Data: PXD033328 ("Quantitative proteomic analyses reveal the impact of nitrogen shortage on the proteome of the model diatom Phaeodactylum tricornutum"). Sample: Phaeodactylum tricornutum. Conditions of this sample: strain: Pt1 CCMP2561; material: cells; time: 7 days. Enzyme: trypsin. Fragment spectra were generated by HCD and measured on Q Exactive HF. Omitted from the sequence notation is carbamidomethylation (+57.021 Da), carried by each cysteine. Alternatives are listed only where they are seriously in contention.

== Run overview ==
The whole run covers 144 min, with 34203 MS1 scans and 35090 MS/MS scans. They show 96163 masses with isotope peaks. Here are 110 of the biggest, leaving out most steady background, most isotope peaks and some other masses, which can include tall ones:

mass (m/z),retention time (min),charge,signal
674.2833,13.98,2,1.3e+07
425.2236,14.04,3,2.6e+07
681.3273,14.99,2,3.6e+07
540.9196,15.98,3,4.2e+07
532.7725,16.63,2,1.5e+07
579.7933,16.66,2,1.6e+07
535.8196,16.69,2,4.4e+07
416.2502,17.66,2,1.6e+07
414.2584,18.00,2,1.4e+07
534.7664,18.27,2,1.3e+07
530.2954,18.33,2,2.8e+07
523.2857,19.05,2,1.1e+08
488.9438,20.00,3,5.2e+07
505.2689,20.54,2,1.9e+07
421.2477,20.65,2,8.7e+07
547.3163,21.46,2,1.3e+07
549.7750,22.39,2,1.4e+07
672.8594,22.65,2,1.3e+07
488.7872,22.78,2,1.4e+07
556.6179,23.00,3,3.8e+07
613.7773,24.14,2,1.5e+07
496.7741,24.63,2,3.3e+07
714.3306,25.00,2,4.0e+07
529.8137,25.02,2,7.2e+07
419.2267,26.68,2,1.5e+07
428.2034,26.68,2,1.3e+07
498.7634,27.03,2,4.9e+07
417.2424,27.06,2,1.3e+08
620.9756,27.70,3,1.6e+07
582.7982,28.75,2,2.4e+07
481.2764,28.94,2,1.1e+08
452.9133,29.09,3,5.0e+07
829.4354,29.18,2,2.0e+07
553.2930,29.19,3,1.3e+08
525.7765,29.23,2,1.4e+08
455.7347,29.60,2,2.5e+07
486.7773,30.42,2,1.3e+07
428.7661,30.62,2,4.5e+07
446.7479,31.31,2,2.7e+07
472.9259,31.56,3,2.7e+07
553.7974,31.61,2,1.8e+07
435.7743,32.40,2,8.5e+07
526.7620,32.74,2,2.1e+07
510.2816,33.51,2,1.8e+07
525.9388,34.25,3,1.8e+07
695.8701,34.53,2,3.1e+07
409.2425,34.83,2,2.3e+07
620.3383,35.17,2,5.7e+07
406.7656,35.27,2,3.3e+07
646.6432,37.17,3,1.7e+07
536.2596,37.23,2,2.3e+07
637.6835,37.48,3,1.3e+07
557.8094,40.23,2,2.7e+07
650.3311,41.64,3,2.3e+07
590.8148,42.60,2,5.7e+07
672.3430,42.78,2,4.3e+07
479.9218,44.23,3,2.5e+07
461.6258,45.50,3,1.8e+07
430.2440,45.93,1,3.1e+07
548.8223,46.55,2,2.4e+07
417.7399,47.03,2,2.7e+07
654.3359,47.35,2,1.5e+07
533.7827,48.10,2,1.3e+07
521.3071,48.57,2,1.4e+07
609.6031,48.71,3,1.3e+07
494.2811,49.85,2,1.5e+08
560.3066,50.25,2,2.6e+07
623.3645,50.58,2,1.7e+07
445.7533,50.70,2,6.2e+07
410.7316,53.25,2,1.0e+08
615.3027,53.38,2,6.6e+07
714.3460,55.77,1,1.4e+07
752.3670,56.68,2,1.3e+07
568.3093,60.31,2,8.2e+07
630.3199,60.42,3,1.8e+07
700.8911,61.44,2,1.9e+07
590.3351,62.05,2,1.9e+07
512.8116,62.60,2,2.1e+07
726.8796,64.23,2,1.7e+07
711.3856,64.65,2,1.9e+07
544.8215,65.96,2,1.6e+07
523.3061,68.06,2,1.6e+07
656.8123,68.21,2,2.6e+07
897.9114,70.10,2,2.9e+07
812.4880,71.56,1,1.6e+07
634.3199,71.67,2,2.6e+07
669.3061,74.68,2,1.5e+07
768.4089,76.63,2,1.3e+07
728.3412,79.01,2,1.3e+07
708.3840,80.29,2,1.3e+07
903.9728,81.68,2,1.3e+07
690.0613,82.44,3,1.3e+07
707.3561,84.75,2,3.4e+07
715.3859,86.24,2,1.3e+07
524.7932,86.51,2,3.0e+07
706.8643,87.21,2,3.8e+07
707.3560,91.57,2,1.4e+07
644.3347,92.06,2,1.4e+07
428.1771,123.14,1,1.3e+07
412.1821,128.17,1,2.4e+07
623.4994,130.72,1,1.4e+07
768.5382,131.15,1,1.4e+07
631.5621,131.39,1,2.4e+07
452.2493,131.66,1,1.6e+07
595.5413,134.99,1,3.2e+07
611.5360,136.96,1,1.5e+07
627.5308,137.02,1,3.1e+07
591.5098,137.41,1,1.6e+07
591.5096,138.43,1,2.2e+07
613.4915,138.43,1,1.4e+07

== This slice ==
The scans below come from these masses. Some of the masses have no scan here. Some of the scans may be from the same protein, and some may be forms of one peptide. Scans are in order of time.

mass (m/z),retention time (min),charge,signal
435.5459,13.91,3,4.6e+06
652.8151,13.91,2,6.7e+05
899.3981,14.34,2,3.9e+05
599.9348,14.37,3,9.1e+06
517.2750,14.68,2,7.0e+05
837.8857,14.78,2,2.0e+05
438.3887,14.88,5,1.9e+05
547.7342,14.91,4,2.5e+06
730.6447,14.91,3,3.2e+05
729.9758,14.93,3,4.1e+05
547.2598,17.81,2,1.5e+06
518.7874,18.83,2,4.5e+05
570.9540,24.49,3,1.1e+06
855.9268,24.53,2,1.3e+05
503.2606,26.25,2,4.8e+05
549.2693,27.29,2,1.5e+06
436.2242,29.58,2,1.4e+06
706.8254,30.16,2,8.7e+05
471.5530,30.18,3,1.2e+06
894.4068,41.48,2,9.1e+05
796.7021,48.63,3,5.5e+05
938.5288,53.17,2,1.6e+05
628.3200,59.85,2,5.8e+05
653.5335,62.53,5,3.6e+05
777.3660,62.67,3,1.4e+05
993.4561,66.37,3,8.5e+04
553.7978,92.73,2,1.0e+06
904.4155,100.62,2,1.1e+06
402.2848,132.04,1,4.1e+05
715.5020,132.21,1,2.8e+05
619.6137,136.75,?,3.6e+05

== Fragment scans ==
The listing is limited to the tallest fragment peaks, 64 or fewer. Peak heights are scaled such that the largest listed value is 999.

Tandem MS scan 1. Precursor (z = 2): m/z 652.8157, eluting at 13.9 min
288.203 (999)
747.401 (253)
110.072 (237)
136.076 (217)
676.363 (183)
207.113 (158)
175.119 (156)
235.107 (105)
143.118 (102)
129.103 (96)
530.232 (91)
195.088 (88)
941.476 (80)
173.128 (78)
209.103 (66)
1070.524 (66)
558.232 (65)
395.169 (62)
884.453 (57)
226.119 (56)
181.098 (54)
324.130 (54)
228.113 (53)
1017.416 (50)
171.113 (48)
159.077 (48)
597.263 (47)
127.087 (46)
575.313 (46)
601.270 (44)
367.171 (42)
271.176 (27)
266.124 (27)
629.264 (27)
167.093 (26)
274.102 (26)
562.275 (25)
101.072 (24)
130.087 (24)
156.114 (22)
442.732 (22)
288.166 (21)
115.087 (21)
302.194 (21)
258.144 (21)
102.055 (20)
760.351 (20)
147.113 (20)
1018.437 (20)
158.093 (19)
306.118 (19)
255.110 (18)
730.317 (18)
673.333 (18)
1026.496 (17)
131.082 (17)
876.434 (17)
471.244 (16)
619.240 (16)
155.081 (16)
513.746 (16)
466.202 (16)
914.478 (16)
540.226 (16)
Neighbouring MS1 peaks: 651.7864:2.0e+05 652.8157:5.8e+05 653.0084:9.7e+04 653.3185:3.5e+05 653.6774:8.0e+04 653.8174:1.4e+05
Peptide: YAEGHATTADIR
Certainty: firm, 99%
Close rivals: -
Protein: Succinate dehydrogenase [ubiquinone] flavoprotein subunit, mitochondrial (SDH1, B5Y5N6)
Peak labels: y(2) (288.203), y(7) (747.401), imm H (110.072), imm Y (136.076), y(6) (676.363), a(2) (207.113), y(1) (175.119), b(2) (235.107), a(5) (530.232), internal-GH (195.088), y(9) (941.476), internal-HA (209.103), y(10) (1070.524), b(5) (558.232), internal-AEGH (395.169), y(8) (884.453), internal-EGH (324.130), b(10) (1017.416), y(5) (575.313), a(6) (601.270), internal-GHAT (367.171), y(2)-NH3 (271.176), internal-GHA (266.124), b(6) (629.264), internal-GH-CO (167.093), y(11)-H2O²⁺ (562.275), y(8)²⁺ (442.732), imm E (102.055), y(1)-NH3 (158.093), internal-EGH-H2O (306.118), b(7) (730.317), y(9)²⁺ (471.244), b(5)-H2O (540.226)

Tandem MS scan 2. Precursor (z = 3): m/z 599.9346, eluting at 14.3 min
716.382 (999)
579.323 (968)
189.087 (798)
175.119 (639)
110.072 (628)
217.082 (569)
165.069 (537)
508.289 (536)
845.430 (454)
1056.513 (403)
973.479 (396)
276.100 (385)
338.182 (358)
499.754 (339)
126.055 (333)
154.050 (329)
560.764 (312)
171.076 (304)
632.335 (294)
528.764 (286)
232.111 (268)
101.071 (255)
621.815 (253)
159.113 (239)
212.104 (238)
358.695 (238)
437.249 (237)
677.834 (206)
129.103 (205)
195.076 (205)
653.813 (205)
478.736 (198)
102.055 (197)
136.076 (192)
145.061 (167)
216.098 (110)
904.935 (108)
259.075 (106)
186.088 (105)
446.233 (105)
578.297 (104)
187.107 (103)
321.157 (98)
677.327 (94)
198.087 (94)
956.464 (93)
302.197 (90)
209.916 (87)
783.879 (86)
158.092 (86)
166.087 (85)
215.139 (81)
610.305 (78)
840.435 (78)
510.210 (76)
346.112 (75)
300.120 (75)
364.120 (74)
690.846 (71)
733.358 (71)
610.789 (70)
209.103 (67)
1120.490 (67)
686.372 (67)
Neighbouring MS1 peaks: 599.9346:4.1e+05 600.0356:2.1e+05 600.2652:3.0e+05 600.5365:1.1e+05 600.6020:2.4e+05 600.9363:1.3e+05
Peptide: SEM(ox)QSVM(ox)QEHAAVYR
Certainty: firm, 99%
Close rivals: -
Protein: Succinate dehydrogenase [ubiquinone] flavoprotein subunit, mitochondrial (SDH1, B5Y5N6)
Peak labels: y(6) (716.382), y(5) (579.323), a(2) (189.087), y(1) (175.119), imm H (110.072), b(2) (217.082), y(4) (508.289), y(7) (845.430), y(8) (973.479), internal-M(ox)Q (276.100), y(2) (338.182), y(9)²⁺ (560.764), y(9)-CH4SO²⁺ (528.764), imm Q (101.071), y(11)-CH4SO²⁺ (621.815), internal-SV-CO (159.113), y(6)²⁺ (358.695), y(3) (437.249), y(11)²⁺ (653.813), y(8)-NH3²⁺ (478.736), imm E (102.055), imm Y (136.076), internal-QS (216.098), y(10)-CH4SO²⁺ (578.297), internal-SV (187.107), y(2)-NH3 (321.157), internal-QS-H2O (198.087), y(8)-NH3 (956.464), y(1)-NH3 (158.092), y(10)²⁺ (610.305), b(3)-H2O (346.112), b(3)-CH4SO (300.120), b(3) (364.120), internal-HA (209.103)

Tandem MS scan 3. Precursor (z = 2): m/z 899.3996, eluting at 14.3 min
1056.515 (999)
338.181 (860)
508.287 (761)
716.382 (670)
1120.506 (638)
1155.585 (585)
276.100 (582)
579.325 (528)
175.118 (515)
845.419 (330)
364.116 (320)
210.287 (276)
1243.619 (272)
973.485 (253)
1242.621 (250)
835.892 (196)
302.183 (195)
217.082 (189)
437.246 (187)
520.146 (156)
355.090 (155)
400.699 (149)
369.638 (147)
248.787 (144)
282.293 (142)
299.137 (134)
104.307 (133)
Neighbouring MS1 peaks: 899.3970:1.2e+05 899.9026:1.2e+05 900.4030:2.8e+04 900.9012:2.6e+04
Same neutral mass as scan 2, in a different charge state and at about the same time. The peaks in common include scan 2's y(1), y(2), y(3), y(4), y(5), y(6), y(7) and y(8).
Peptide: SEM(ox)QSVM(ox)QEHAAVYR
Certainty: firm, 99%
Close rivals: -
Protein: Succinate dehydrogenase [ubiquinone] flavoprotein subunit, mitochondrial (SDH1, B5Y5N6)
Peak labels: y(9)-CH4SO (1056.515), y(2) (338.181), y(4) (508.287), y(6) (716.382), y(9) (1120.506), y(10)-CH4SO (1155.585), internal-M(ox)Q (276.100), y(5) (579.325), y(1) (175.118), y(7) (845.419), b(3) (364.116), y(11)-CH4SO 13C (1243.619), y(8) (973.485), y(11)-CH4SO (1242.621), b(2) (217.082), y(3) (437.246)

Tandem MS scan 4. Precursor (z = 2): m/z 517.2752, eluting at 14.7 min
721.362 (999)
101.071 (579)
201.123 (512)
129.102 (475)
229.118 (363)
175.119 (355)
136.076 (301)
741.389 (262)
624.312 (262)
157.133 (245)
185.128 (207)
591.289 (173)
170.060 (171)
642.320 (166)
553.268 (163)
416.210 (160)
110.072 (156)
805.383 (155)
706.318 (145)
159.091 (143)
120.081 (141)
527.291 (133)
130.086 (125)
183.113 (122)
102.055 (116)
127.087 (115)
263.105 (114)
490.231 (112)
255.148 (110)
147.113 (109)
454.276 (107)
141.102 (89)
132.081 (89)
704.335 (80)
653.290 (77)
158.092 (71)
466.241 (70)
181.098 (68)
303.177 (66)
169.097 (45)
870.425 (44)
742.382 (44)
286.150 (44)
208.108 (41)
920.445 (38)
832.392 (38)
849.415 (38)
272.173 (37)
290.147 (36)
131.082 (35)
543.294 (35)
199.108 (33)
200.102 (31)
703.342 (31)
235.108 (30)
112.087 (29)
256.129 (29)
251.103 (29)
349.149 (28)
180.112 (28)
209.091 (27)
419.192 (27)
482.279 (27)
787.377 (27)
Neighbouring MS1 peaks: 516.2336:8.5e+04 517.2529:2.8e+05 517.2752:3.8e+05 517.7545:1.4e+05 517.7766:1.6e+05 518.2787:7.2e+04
Peptide: LAQPASYQR
Certainty: firm, 99%
Close rivals: -
Protein: transketolase (PHATRDRAFT_29260, B7G5R3)
Peak labels: y(6) (721.362), imm Q (101.071), y(1) (175.119), imm Y (136.076), y(5) (624.312), a(2) (157.133), b(2) (185.128), y(4) (553.268), y(7)-H2O²⁺ (416.210), y(6)-NH3 (704.335), y(1)-NH3 (158.092), y(3) (466.241), y(2) (303.177), y(2)-NH3 (286.150), y(8) (920.445), y(7)-NH3 (832.392), y(7) (849.415), y(6)-H2O (703.342), imm R-NH3 (112.087), internal-PAS (256.129), internal-PASY (419.192)

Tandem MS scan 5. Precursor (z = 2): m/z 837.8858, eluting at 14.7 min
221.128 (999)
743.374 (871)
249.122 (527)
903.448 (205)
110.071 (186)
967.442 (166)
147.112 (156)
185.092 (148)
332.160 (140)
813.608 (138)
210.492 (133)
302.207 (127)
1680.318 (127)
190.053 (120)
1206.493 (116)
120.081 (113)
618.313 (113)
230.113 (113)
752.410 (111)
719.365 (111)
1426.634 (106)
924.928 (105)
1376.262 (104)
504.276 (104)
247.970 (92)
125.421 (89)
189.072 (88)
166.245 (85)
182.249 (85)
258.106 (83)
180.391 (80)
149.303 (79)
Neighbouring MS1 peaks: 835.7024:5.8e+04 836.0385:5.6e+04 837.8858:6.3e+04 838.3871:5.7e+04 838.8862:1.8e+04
Peptide: TFTTQETM(ox)TNANTAK
Certainty: good, 90%
Close rivals: -
Protein: Glucose-6-phosphate isomerase (GPI, A5XB29)
Peak labels: a(2) (221.128), b(2) (249.122), y(9)-CH4SO (903.448), y(9) (967.442), y(1) (147.112), b(3)-H2O (332.160), imm F (120.081), y(6) (618.313), internal-TQ (230.113), y(7) (719.365), y(13) (1426.634), y(5) (504.276), internal-QE (258.106)

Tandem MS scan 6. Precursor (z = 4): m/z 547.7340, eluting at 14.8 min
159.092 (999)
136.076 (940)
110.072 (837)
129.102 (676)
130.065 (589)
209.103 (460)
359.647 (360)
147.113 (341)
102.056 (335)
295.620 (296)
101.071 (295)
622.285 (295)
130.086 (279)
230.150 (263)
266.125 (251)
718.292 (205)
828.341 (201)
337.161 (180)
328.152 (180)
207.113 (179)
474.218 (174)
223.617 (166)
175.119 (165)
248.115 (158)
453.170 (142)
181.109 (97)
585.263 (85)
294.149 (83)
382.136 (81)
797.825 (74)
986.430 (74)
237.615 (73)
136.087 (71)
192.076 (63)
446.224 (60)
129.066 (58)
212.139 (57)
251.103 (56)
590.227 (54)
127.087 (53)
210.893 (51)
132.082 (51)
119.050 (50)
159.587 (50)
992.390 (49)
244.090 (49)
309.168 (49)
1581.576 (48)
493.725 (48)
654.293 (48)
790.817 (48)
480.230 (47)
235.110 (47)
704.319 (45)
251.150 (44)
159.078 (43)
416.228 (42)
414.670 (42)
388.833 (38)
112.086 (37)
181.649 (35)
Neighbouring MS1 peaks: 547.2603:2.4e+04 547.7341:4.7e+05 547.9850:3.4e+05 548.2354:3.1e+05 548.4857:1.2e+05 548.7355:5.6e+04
Peptide: GAHAHEDYPTRDDENWM(ox)K
Certainty: firm, 99%
Close rivals: -
Protein: Succinate dehydrogenase [ubiquinone] flavoprotein subunit, mitochondrial (SDH1, B5Y5N6)
Peak labels: imm W (159.092), imm Y (136.076), imm H (110.072), y(1)-H2O (129.102), internal-AH (209.103), b(7)²⁺ (359.647), y(1) (147.113), imm E (102.056), a(2) (101.071), y(10)-CH4SO²⁺ (622.285), y(1)-NH3 (130.086), y(2)-CH4SO (230.150), b(3) (266.125), b(7) (718.292), b(4) (337.161), b(5) (474.218), b(3)-H2O (248.115), internal-AHED (453.170), internal-AH-CO (181.109), b(6)-H2O (585.263), y(2) (294.149), internal-HED (382.136), b(14)²⁺ (797.825), b(5)²⁺ (237.615), a(5) (446.224), b(2) (129.066), a(4) (309.168), y(10)²⁺ (654.293), y(3) (480.230), y(3)-CH4SO (416.228), imm R-NH3 (112.086)

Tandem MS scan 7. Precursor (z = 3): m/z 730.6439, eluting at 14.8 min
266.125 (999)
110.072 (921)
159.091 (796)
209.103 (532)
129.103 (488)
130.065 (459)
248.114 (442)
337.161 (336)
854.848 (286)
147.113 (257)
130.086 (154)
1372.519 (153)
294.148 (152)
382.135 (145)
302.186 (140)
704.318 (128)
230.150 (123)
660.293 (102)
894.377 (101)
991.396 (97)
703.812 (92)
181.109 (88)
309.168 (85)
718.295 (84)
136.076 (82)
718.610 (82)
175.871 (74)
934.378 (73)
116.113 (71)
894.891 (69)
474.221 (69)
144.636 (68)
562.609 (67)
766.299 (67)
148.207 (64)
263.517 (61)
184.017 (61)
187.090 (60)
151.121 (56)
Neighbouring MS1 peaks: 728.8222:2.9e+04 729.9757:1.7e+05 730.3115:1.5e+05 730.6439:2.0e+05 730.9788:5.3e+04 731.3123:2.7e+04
Peptide: GAHAHEDYPTRDDENWM(ox)K selected as M+2
Certainty: good, 90%
Close rivals: -
Protein: Succinate dehydrogenase [ubiquinone] flavoprotein subunit, mitochondrial (SDH1, B5Y5N6)
Peak labels: b(3) (266.125), imm H (110.072), imm W (159.091), internal-AH (209.103), y(1)-H2O (129.103), b(3)-H2O (248.114), b(4) (337.161), b(15)²⁺ (854.848), y(1) (147.113), y(1)-NH3 (130.086), y(2) (294.148), internal-HED (382.135), y(2)-CH4SO (230.150), internal-AH-CO (181.109), a(4) (309.168), b(7) (718.295), imm Y (136.076), b(5) (474.221)

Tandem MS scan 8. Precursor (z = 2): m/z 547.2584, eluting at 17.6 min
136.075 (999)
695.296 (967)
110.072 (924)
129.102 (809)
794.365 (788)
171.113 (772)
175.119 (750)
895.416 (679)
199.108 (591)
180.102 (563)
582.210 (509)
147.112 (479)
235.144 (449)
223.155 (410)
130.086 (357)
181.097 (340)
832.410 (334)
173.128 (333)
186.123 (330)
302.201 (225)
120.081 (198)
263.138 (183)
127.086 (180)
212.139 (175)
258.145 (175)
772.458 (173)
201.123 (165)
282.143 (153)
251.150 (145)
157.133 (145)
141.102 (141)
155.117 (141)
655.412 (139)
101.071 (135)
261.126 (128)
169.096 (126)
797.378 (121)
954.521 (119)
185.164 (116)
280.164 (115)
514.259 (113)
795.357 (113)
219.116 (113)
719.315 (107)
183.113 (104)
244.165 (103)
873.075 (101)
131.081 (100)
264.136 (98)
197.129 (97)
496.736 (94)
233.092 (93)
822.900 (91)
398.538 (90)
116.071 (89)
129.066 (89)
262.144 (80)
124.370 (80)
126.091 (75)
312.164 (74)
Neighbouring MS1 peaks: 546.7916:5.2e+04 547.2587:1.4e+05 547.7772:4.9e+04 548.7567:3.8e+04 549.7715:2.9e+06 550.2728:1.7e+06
Peptide: TPTVICCSR
Certainty: good, 95%
Close rivals: -
Protein: transketolase (PHATRDRAFT_29260, B7G5R3)
Peak labels: y(5) (695.296), y(6) (794.365), a(2) (171.113), y(1) (175.119), y(7) (895.416), b(2) (199.108), y(4) (582.210), b(2)-H2O (181.097), b(3)-H2O (282.143), y(8)²⁺ (496.736)

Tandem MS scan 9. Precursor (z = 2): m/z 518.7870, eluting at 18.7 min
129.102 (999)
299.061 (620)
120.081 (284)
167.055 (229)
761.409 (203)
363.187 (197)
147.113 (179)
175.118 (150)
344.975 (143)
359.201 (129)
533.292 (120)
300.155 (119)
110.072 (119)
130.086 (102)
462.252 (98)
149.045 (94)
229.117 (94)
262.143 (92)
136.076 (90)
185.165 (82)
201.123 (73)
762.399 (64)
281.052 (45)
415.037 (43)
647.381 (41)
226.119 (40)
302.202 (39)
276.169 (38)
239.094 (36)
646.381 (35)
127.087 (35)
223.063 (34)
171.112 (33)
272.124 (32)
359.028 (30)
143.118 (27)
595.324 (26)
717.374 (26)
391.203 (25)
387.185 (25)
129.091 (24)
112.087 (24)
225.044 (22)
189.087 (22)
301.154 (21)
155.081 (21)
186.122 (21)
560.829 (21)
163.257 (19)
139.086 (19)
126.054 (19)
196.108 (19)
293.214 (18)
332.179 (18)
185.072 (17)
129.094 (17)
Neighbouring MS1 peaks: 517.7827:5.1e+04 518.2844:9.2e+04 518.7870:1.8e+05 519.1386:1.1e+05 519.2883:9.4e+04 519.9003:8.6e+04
Peptide: FKDIAVTDK
Certainty: firm, 99%
Close rivals: -
Protein: Succinate dehydrogenase [ubiquinone] flavoprotein subunit, mitochondrial (SDH1, B5Y5N6)
Peak labels: y(1)-H2O (129.102), imm F (120.081), y(7) (761.409), y(3) (363.187), y(1) (147.113), y(5) (533.292), internal-DIA (300.155), y(1)-NH3 (130.086), y(4) (462.252), y(2) (262.143), b(2) (276.169), y(6) (646.381), b(3) (391.203), internal-AVTD (387.185)

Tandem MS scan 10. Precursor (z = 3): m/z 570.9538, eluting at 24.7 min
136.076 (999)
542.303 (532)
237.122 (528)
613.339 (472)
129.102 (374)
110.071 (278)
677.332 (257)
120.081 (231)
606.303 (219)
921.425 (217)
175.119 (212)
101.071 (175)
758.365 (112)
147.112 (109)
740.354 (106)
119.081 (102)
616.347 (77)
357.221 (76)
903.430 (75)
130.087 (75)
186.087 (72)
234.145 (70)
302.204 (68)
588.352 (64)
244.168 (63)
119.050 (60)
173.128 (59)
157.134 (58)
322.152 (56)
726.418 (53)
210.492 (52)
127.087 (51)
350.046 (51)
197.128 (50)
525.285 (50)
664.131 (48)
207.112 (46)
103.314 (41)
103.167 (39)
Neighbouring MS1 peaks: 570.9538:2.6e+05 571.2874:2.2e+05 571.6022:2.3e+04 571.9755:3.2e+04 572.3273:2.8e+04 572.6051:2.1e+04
Peptide: KVEQEGSYLAGQVM(ox)R
Certainty: good, 90%
Close rivals: -
Protein: MICOS complex subunit (PTTT1_LOCUS42908, A0A8J9X704)
Peak labels: imm Y (136.076), y(5)-CH4SO (542.303), y(6)-CH4SO (613.339), y(6) (677.332), y(5) (606.303), b(8) (921.425), y(1) (175.119), imm Q (101.071), b(7) (758.365), b(7)-H2O (740.354), y(3)-CH4SO (357.221), b(8)-H2O (903.430), y(2) (322.152), y(7)-CH4SO (726.418)

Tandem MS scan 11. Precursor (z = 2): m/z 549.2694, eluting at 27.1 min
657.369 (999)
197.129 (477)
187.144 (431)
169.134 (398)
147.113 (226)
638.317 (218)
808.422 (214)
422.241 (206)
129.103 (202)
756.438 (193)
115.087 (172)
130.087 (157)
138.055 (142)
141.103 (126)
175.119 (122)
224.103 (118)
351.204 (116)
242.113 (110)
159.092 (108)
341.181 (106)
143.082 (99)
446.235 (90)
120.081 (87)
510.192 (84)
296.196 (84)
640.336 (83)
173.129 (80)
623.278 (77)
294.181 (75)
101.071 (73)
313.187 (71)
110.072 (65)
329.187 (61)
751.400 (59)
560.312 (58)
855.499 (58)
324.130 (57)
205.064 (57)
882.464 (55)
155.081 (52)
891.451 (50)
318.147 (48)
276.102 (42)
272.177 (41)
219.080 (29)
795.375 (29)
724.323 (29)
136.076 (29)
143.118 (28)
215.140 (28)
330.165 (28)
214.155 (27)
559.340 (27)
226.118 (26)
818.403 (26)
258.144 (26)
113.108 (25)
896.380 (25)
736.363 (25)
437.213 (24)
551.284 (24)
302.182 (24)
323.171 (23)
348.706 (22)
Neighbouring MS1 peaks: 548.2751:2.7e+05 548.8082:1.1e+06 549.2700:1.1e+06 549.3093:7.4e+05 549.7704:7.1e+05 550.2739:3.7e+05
Peptide: AAM(ox)GLSEAGFK
Certainty: firm, 99%
Close rivals: -
Protein: Succinate dehydrogenase [ubiquinone] flavoprotein subunit, mitochondrial (SDH1, B5Y5N6)
Peak labels: y(1) (147.113), y(6) (638.317), y(8) (808.422), y(4) (422.241), y(1)-H2O (129.103), a(2) (115.087), y(1)-NH3 (130.087), y(3) (351.204), b(2) (143.082), imm F (120.081), y(2) (294.181), y(7) (751.400), internal-M(ox)GL (318.147), internal-AM(ox)G (276.102), internal-LSE (330.165), b(3)-CH4SO (226.118), internal-GLS (258.144), y(5) (551.284)

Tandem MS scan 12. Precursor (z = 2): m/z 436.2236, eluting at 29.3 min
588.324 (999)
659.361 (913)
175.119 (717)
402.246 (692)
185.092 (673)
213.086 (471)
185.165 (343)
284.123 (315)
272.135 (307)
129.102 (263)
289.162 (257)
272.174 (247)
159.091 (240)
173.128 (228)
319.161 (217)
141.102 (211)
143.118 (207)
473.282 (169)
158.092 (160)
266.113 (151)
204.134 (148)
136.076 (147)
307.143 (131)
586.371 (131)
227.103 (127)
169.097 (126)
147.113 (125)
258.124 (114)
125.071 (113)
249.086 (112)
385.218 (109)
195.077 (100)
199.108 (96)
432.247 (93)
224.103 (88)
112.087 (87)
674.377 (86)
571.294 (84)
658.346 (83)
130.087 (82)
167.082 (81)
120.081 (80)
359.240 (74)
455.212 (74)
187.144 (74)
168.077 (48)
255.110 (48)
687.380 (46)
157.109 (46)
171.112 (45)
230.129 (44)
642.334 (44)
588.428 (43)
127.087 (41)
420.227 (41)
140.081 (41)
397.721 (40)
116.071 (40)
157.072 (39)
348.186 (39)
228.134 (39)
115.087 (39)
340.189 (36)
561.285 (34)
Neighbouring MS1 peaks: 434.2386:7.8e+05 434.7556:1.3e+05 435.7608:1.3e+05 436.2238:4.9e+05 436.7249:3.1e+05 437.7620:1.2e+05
Peptide: DPAWINR
Certainty: firm, 99%
Close rivals: -
Protein: transketolase (PHATRDRAFT_29260, B7G5R3)
Peak labels: y(4) (588.324), y(5) (659.361), y(1) (175.119), y(3) (402.246), a(2) (185.092), b(2) (213.086), b(3) (284.123), y(2)-NH3 (272.135), y(2) (289.162), imm W (159.091), internal-PA-CO (141.102), y(1)-NH3 (158.092), b(3)-H2O (266.113), internal-PA (169.097), internal-AW (258.124), y(3)-NH3 (385.218), b(2)-H2O (195.077), imm R-NH3 (112.087), y(4)-NH3 (571.294), y(1)-H2O (157.109), internal-AW-CO (230.129), y(5)-NH3 (642.334), internal-IN (228.134)

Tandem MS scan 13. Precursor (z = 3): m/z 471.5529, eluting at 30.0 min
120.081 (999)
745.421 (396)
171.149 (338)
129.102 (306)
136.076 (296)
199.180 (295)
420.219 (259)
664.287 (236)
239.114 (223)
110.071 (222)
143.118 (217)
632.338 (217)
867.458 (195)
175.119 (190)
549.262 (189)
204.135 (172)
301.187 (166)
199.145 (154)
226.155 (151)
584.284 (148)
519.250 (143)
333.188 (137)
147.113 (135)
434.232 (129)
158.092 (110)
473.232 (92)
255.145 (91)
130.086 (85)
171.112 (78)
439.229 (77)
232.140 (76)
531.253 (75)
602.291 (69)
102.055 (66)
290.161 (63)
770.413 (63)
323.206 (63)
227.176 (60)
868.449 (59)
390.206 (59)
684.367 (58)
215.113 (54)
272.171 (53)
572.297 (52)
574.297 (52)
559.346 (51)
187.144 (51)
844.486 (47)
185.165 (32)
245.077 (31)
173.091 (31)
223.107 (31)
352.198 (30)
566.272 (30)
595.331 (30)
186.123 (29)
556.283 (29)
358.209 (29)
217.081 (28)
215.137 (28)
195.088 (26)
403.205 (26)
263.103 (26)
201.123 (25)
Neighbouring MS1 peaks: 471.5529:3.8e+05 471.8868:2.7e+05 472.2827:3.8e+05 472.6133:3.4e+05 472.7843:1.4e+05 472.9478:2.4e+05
Peptide: HTLSYFDESTGR
Certainty: firm, 99%
Close rivals: -
Protein: Succinate dehydrogenase [ubiquinone] flavoprotein subunit, mitochondrial (SDH1, B5Y5N6)
Peak labels: imm F (120.081), imm Y (136.076), y(4) (420.219), y(6) (664.287), b(2) (239.114), imm H (110.071), y(1) (175.119), y(5) (549.262), b(5)-H2O (584.284), y(3) (333.188), y(1)-NH3 (158.092), b(4) (439.229), y(2) (232.140), y(5)-H2O (531.253), b(5) (602.291), imm E (102.055), y(2)-NH3 (215.113), a(5) (574.297), internal-TL-CO (187.144), internal-DE (245.077), b(3) (352.198), internal-ES (217.081), internal-TL (215.137), internal-FD (263.103), internal-LS (201.123)

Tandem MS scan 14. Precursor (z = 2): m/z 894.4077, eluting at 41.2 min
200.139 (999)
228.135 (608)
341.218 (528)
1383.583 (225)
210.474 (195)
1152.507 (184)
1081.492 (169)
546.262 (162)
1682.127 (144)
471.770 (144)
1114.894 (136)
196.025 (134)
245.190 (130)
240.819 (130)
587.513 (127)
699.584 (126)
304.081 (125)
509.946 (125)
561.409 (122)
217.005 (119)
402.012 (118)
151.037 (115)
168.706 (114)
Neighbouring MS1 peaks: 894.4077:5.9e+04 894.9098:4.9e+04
Peptide: NLLACASTTM(ox)YGAENR
Certainty: tentative, 60%
Close rivals: -
Protein: Succinate dehydrogenase [ubiquinone] flavoprotein subunit, mitochondrial (SDH1, B5Y5N6), if the peptide is right
Peak labels: a(2) (200.139), b(2) (228.135), b(3) (341.218), y(10)-CH4SO (1081.492), y(5) (546.262)

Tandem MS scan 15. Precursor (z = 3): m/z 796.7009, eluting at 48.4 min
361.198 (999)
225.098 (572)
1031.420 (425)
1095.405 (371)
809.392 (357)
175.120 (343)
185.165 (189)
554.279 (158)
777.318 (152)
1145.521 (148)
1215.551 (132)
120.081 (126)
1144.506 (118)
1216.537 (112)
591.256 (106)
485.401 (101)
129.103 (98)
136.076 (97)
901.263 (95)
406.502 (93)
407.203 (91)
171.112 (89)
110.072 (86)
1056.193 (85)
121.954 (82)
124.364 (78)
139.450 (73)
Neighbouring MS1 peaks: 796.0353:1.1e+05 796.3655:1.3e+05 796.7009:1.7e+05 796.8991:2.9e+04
Peptide: SHTVAAQGGINAALGNM(ox)GEDDWR selected as M+2
Certainty: good, 90%
Close rivals: -
Protein: Succinate dehydrogenase [ubiquinone] flavoprotein subunit, mitochondrial (SDH1, B5Y5N6)
Peak labels: y(2) (361.198), b(2) (225.098), y(9)-CH4SO (1031.420), y(9) (1095.405), b(9) (809.392), y(1) (175.120), b(12)²⁺ (554.279), y(6) (777.318), y(10)-CH4SO (1144.506), y(4) (591.256), b(4)-H2O (407.203), internal-VA (171.112), imm H (110.072)

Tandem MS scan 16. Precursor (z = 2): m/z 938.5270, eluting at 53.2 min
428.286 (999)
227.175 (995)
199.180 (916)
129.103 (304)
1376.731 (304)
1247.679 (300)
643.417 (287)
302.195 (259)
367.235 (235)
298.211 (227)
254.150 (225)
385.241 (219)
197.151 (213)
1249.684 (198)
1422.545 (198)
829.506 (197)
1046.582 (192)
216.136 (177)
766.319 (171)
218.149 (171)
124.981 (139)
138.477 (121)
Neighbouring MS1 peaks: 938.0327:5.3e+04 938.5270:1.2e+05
Peptide: LLASLETTTDSVSKPLAK selected as M+2
Certainty: firm, 99%
Close rivals: -
Protein: MICOS complex subunit (PTTT1_LOCUS42908, A0A8J9X704)
Peak labels: y(4) (428.286), b(2) (227.175), a(2) (199.180), y(1)-H2O (129.103), y(13) (1376.731), y(12) (1247.679), y(6) (643.417), b(4)-H2O (367.235), b(3) (298.211), b(4) (385.241), y(8) (829.506), internal-SK (216.136), y(2) (218.149)

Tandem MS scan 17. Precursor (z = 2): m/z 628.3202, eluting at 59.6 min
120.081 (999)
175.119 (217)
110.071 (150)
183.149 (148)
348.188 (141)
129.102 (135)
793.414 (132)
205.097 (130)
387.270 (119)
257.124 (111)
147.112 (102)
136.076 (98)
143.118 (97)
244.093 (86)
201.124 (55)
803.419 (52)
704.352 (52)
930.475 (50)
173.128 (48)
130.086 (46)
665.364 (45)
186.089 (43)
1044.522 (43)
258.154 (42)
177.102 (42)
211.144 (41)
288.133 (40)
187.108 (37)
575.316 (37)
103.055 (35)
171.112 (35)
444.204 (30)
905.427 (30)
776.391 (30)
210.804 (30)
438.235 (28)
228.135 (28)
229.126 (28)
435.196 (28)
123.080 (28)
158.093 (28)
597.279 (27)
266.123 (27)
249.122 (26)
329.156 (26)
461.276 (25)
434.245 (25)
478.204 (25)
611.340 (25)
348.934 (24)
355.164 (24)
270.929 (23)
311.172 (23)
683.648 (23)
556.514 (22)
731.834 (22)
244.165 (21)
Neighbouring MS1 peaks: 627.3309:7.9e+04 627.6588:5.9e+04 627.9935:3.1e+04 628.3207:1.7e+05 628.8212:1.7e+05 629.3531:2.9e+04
Peptide: FGFTVENISNK
Certainty: firm, 99%
Close rivals: -
Protein: transketolase (PHATRDRAFT_29260, B7G5R3)
Peak labels: imm F (120.081), y(3) (348.188), y(1)-H2O (129.102), b(2) (205.097), y(1) (147.112), internal-EN (244.093), internal-TV (201.124), y(7) (803.419), y(6) (704.352), internal-TV-CO (173.128), y(1)-NH3 (130.086), a(2) (177.102), y(5) (575.316), internal-NI (228.135), b(4)-H2O (435.196), internal-FT (249.122), y(4) (461.276)

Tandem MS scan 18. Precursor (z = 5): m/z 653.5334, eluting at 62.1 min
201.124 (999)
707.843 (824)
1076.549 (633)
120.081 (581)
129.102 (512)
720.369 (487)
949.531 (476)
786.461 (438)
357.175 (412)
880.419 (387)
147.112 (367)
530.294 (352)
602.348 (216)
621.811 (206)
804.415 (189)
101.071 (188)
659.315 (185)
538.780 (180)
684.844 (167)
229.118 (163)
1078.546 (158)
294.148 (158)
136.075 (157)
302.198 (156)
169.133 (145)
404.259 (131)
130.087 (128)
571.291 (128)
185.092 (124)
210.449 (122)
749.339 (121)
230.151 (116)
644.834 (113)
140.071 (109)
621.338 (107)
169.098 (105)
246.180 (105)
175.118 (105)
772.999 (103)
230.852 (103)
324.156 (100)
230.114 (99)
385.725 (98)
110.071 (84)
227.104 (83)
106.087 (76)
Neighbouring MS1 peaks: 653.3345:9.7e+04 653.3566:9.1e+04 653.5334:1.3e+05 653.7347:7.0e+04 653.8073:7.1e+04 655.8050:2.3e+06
Peptide: KLSGDNQLHFVEAPALQPPETQIDDDTKR selected as M+1
Certainty: good, 90%
Close rivals: -
Protein: GTP-binding nuclear protein (PTTT1_LOCUS23564, A0A8J9X2M1)
Peak labels: y(12)²⁺ (707.843), imm F (120.081), b(13)²⁺ (720.369), internal-QID (357.175), b(15)²⁺ (804.415), imm Q (101.071), y(11)²⁺ (659.315), b(12)²⁺ (684.844), y(3) (404.259), y(6) (749.339), y(1) (175.118), internal-PPE (324.156), imm H (110.071)

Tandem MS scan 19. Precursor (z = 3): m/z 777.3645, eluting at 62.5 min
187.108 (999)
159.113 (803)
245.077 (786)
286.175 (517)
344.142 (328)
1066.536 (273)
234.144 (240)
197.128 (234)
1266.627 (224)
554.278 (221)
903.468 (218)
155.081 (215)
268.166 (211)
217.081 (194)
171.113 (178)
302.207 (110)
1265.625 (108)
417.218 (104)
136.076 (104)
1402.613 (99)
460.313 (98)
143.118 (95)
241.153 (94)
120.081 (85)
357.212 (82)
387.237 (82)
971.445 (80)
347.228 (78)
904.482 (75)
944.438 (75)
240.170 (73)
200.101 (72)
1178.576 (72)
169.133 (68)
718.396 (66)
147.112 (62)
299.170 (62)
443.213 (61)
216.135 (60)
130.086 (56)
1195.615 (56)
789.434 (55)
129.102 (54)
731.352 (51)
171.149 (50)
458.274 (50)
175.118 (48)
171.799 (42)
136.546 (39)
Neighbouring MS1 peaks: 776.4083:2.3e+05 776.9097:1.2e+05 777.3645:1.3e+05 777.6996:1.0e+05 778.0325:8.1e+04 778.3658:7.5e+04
Peptide: DEVVPGLFASGESACASVHGANR
Certainty: good, 90%
Close rivals: -
Protein: Succinate dehydrogenase [ubiquinone] flavoprotein subunit, mitochondrial (SDH1, B5Y5N6)
Peak labels: b(2) (245.077), b(3) (344.142), y(5) (554.278), internal-PGL (268.166), a(2) (217.081), y(4) (417.218), y(14) (1402.613), imm F (120.081), y(9) (971.445), y(19)²⁺ (944.438), b(4) (443.213), y(1) (175.118)

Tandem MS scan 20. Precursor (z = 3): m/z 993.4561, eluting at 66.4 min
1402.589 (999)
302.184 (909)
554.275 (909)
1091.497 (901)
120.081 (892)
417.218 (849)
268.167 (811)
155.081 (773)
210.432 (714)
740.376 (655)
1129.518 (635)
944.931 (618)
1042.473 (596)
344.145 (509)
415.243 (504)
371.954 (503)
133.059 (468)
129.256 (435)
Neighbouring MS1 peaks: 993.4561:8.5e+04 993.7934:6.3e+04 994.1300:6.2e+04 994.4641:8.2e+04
Against scan 19, the neutral mass is about 648.27 Da heavier. Recurring here: scan 19's y(4), y(5) and y(14). Moved by the same mass: that scan's b(4) to 1091.497 (b(10) here).
Peptide: DGNFSKDEVVPGLFASGESACASVHGANR
Certainty: good, 90%
Close rivals: -
Protein: Succinate dehydrogenase [ubiquinone] flavoprotein subunit, mitochondrial (SDH1, B5Y5N6)
Peak labels: y(14) (1402.589), y(5) (554.275), b(10) (1091.497), imm F (120.081), y(4) (417.218), internal-PG (155.081), y(7) (740.376), y(11) (1129.518), y(10) (1042.473), internal-DEV (344.145)

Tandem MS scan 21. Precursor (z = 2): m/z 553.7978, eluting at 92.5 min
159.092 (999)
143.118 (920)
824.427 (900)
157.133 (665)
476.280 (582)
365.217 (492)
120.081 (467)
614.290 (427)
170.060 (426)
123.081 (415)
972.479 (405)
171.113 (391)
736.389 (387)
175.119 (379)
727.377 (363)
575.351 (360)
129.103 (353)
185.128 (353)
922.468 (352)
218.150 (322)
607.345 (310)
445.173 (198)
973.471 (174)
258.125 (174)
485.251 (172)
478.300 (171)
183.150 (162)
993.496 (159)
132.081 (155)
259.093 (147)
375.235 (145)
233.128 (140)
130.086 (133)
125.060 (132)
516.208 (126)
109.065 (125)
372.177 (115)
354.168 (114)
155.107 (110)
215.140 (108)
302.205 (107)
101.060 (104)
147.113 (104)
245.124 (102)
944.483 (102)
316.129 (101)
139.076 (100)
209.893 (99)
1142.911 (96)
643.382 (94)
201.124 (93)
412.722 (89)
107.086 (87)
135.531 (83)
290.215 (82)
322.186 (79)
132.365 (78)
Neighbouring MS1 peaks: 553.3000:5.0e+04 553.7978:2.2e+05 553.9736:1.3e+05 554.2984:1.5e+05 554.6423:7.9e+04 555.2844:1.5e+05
Peptide: IAWEELFAK
Certainty: firm, 99%
Close rivals: -
Protein: transketolase (PHATRDRAFT_29260, B7G5R3)
Peak labels: imm W (159.092), a(2) (157.133), y(3) (365.217), imm F (120.081), y(6) (736.389), y(1)-H2O (129.103), b(2) (185.128), y(7) (922.468), y(2) (218.150), y(5) (607.345), internal-WEE (445.173), y(4) (478.300), y(8) (993.496), y(1)-NH3 (130.086), internal-AWEE (516.208), internal-EEL (372.177), internal-EEL-H2O (354.168), y(1) (147.113), y(2)-NH3 (201.124)

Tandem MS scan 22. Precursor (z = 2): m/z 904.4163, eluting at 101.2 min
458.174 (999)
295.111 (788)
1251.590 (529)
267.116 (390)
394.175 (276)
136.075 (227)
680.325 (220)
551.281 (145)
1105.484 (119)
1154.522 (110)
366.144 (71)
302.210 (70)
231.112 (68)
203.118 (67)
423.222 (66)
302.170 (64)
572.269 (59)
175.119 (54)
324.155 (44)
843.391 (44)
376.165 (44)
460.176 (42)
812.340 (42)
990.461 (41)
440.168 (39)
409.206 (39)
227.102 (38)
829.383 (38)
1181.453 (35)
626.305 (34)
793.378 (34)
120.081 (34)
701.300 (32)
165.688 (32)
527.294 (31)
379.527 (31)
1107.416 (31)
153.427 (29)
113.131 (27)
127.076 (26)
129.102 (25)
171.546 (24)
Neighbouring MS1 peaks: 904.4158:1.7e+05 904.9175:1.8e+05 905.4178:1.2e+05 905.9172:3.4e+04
Peptide: M(ox)FYVPPEVQEYFDK
Certainty: firm, 99%
Close rivals: -
Protein: transketolase (PHATRDRAFT_29260, B7G5R3)
Peak labels: b(3) (458.174), b(2) (295.111), y(10) (1251.590), a(2) (267.116), b(3)-CH4SO (394.175), imm Y (136.075), internal-PPEVQE (680.325), internal-PPEVQ (551.281), y(9) (1154.522), b(2)-CH4SO (231.112), internal-VPPE (423.222), y(4) (572.269), internal-PPE (324.155), y(6)-NH3 (812.340), b(3)-H2O (440.168), y(3) (409.206), internal-PE (227.102), y(6) (829.383), y(10)²⁺ (626.305), imm F (120.081), y(5) (701.300), y(1)-H2O (129.102)

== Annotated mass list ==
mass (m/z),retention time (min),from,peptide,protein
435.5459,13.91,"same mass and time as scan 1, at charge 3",YAEGHATTADIR,SDH1
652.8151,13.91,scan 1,YAEGHATTADIR,SDH1
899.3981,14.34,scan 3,SEM(ox)QSVM(ox)QEHAAVYR,SDH1
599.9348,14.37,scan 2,SEM(ox)QSVM(ox)QEHAAVYR,SDH1
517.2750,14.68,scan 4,LAQPASYQR,transketolase (B7G5R3)
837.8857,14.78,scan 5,TFTTQETM(ox)TNANTAK,GPI
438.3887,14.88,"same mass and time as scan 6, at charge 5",GAHAHEDYPTRDDENWM(ox)K,SDH1
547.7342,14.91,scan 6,GAHAHEDYPTRDDENWM(ox)K,SDH1
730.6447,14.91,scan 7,GAHAHEDYPTRDDENWM(ox)K selected as M+2,SDH1
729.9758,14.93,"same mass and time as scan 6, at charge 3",GAHAHEDYPTRDDENWM(ox)K,SDH1
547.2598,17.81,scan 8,TPTVICCSR,transketolase (B7G5R3)
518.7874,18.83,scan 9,FKDIAVTDK,SDH1
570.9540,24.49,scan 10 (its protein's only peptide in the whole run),KVEQEGSYLAGQVM(ox)R,MICOS complex subunit (A0A8J9X704) (rests on one peptide)
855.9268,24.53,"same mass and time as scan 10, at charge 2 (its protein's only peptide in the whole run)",KVEQEGSYLAGQVM(ox)R,MICOS complex subunit (A0A8J9X704) (rests on one peptide)
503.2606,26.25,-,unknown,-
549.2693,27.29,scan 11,AAM(ox)GLSEAGFK,SDH1
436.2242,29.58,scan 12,DPAWINR,transketolase (B7G5R3)
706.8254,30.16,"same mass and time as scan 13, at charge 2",HTLSYFDESTGR,SDH1
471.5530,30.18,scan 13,HTLSYFDESTGR,SDH1
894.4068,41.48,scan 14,NLLACASTTM(ox)YGAENR (uncertain),"SDH1, if the peptide is right"
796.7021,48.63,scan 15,SHTVAAQGGINAALGNM(ox)GEDDWR selected as M+2,SDH1
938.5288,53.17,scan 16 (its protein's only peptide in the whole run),LLASLETTTDSVSKPLAK selected as M+2,MICOS complex subunit (A0A8J9X704) (rests on one peptide)
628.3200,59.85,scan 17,FGFTVENISNK,transketolase (B7G5R3)
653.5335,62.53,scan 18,KLSGDNQLHFVEAPALQPPETQIDDDTKR selected as M+1,GTP-binding nuclear protein (A0A8J9X2M1)
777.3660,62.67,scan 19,DEVVPGLFASGESACASVHGANR,SDH1
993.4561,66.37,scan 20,DGNFSKDEVVPGLFASGESACASVHGANR,SDH1
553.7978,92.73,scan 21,IAWEELFAK,transketolase (B7G5R3)
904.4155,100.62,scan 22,M(ox)FYVPPEVQEYFDK,transketolase (B7G5R3)
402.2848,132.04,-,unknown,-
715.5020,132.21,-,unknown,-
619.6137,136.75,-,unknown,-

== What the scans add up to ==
- Scans 1, 2, 3, 6, 7, 9, 11, 13, 15, 19 and 20: 9 peptides of Succinate dehydrogenase [ubiquinone] flavoprotein subunit, mitochondrial (SDH1, B5Y5N6). These scans cover residues 60-70, 82-104, 414-442, 492-518, 537-545 and 581-610 of its 638 residues. Scan 14 may belong here too.
- Scans 4, 8, 12, 17, 21 and 22: 6 peptides of transketolase (PHATRDRAFT_29260, B7G5R3). These scans cover residues 52-58, 286-299, 309-317, 514-522, 589-597 and 643-653 of its 684 residues.
- Scans 10 and 16: 2 peptides of MICOS complex subunit (PTTT1_LOCUS42908, A0A8J9X704). These scans cover residues 34-51 and 55-69 of its 135 residues.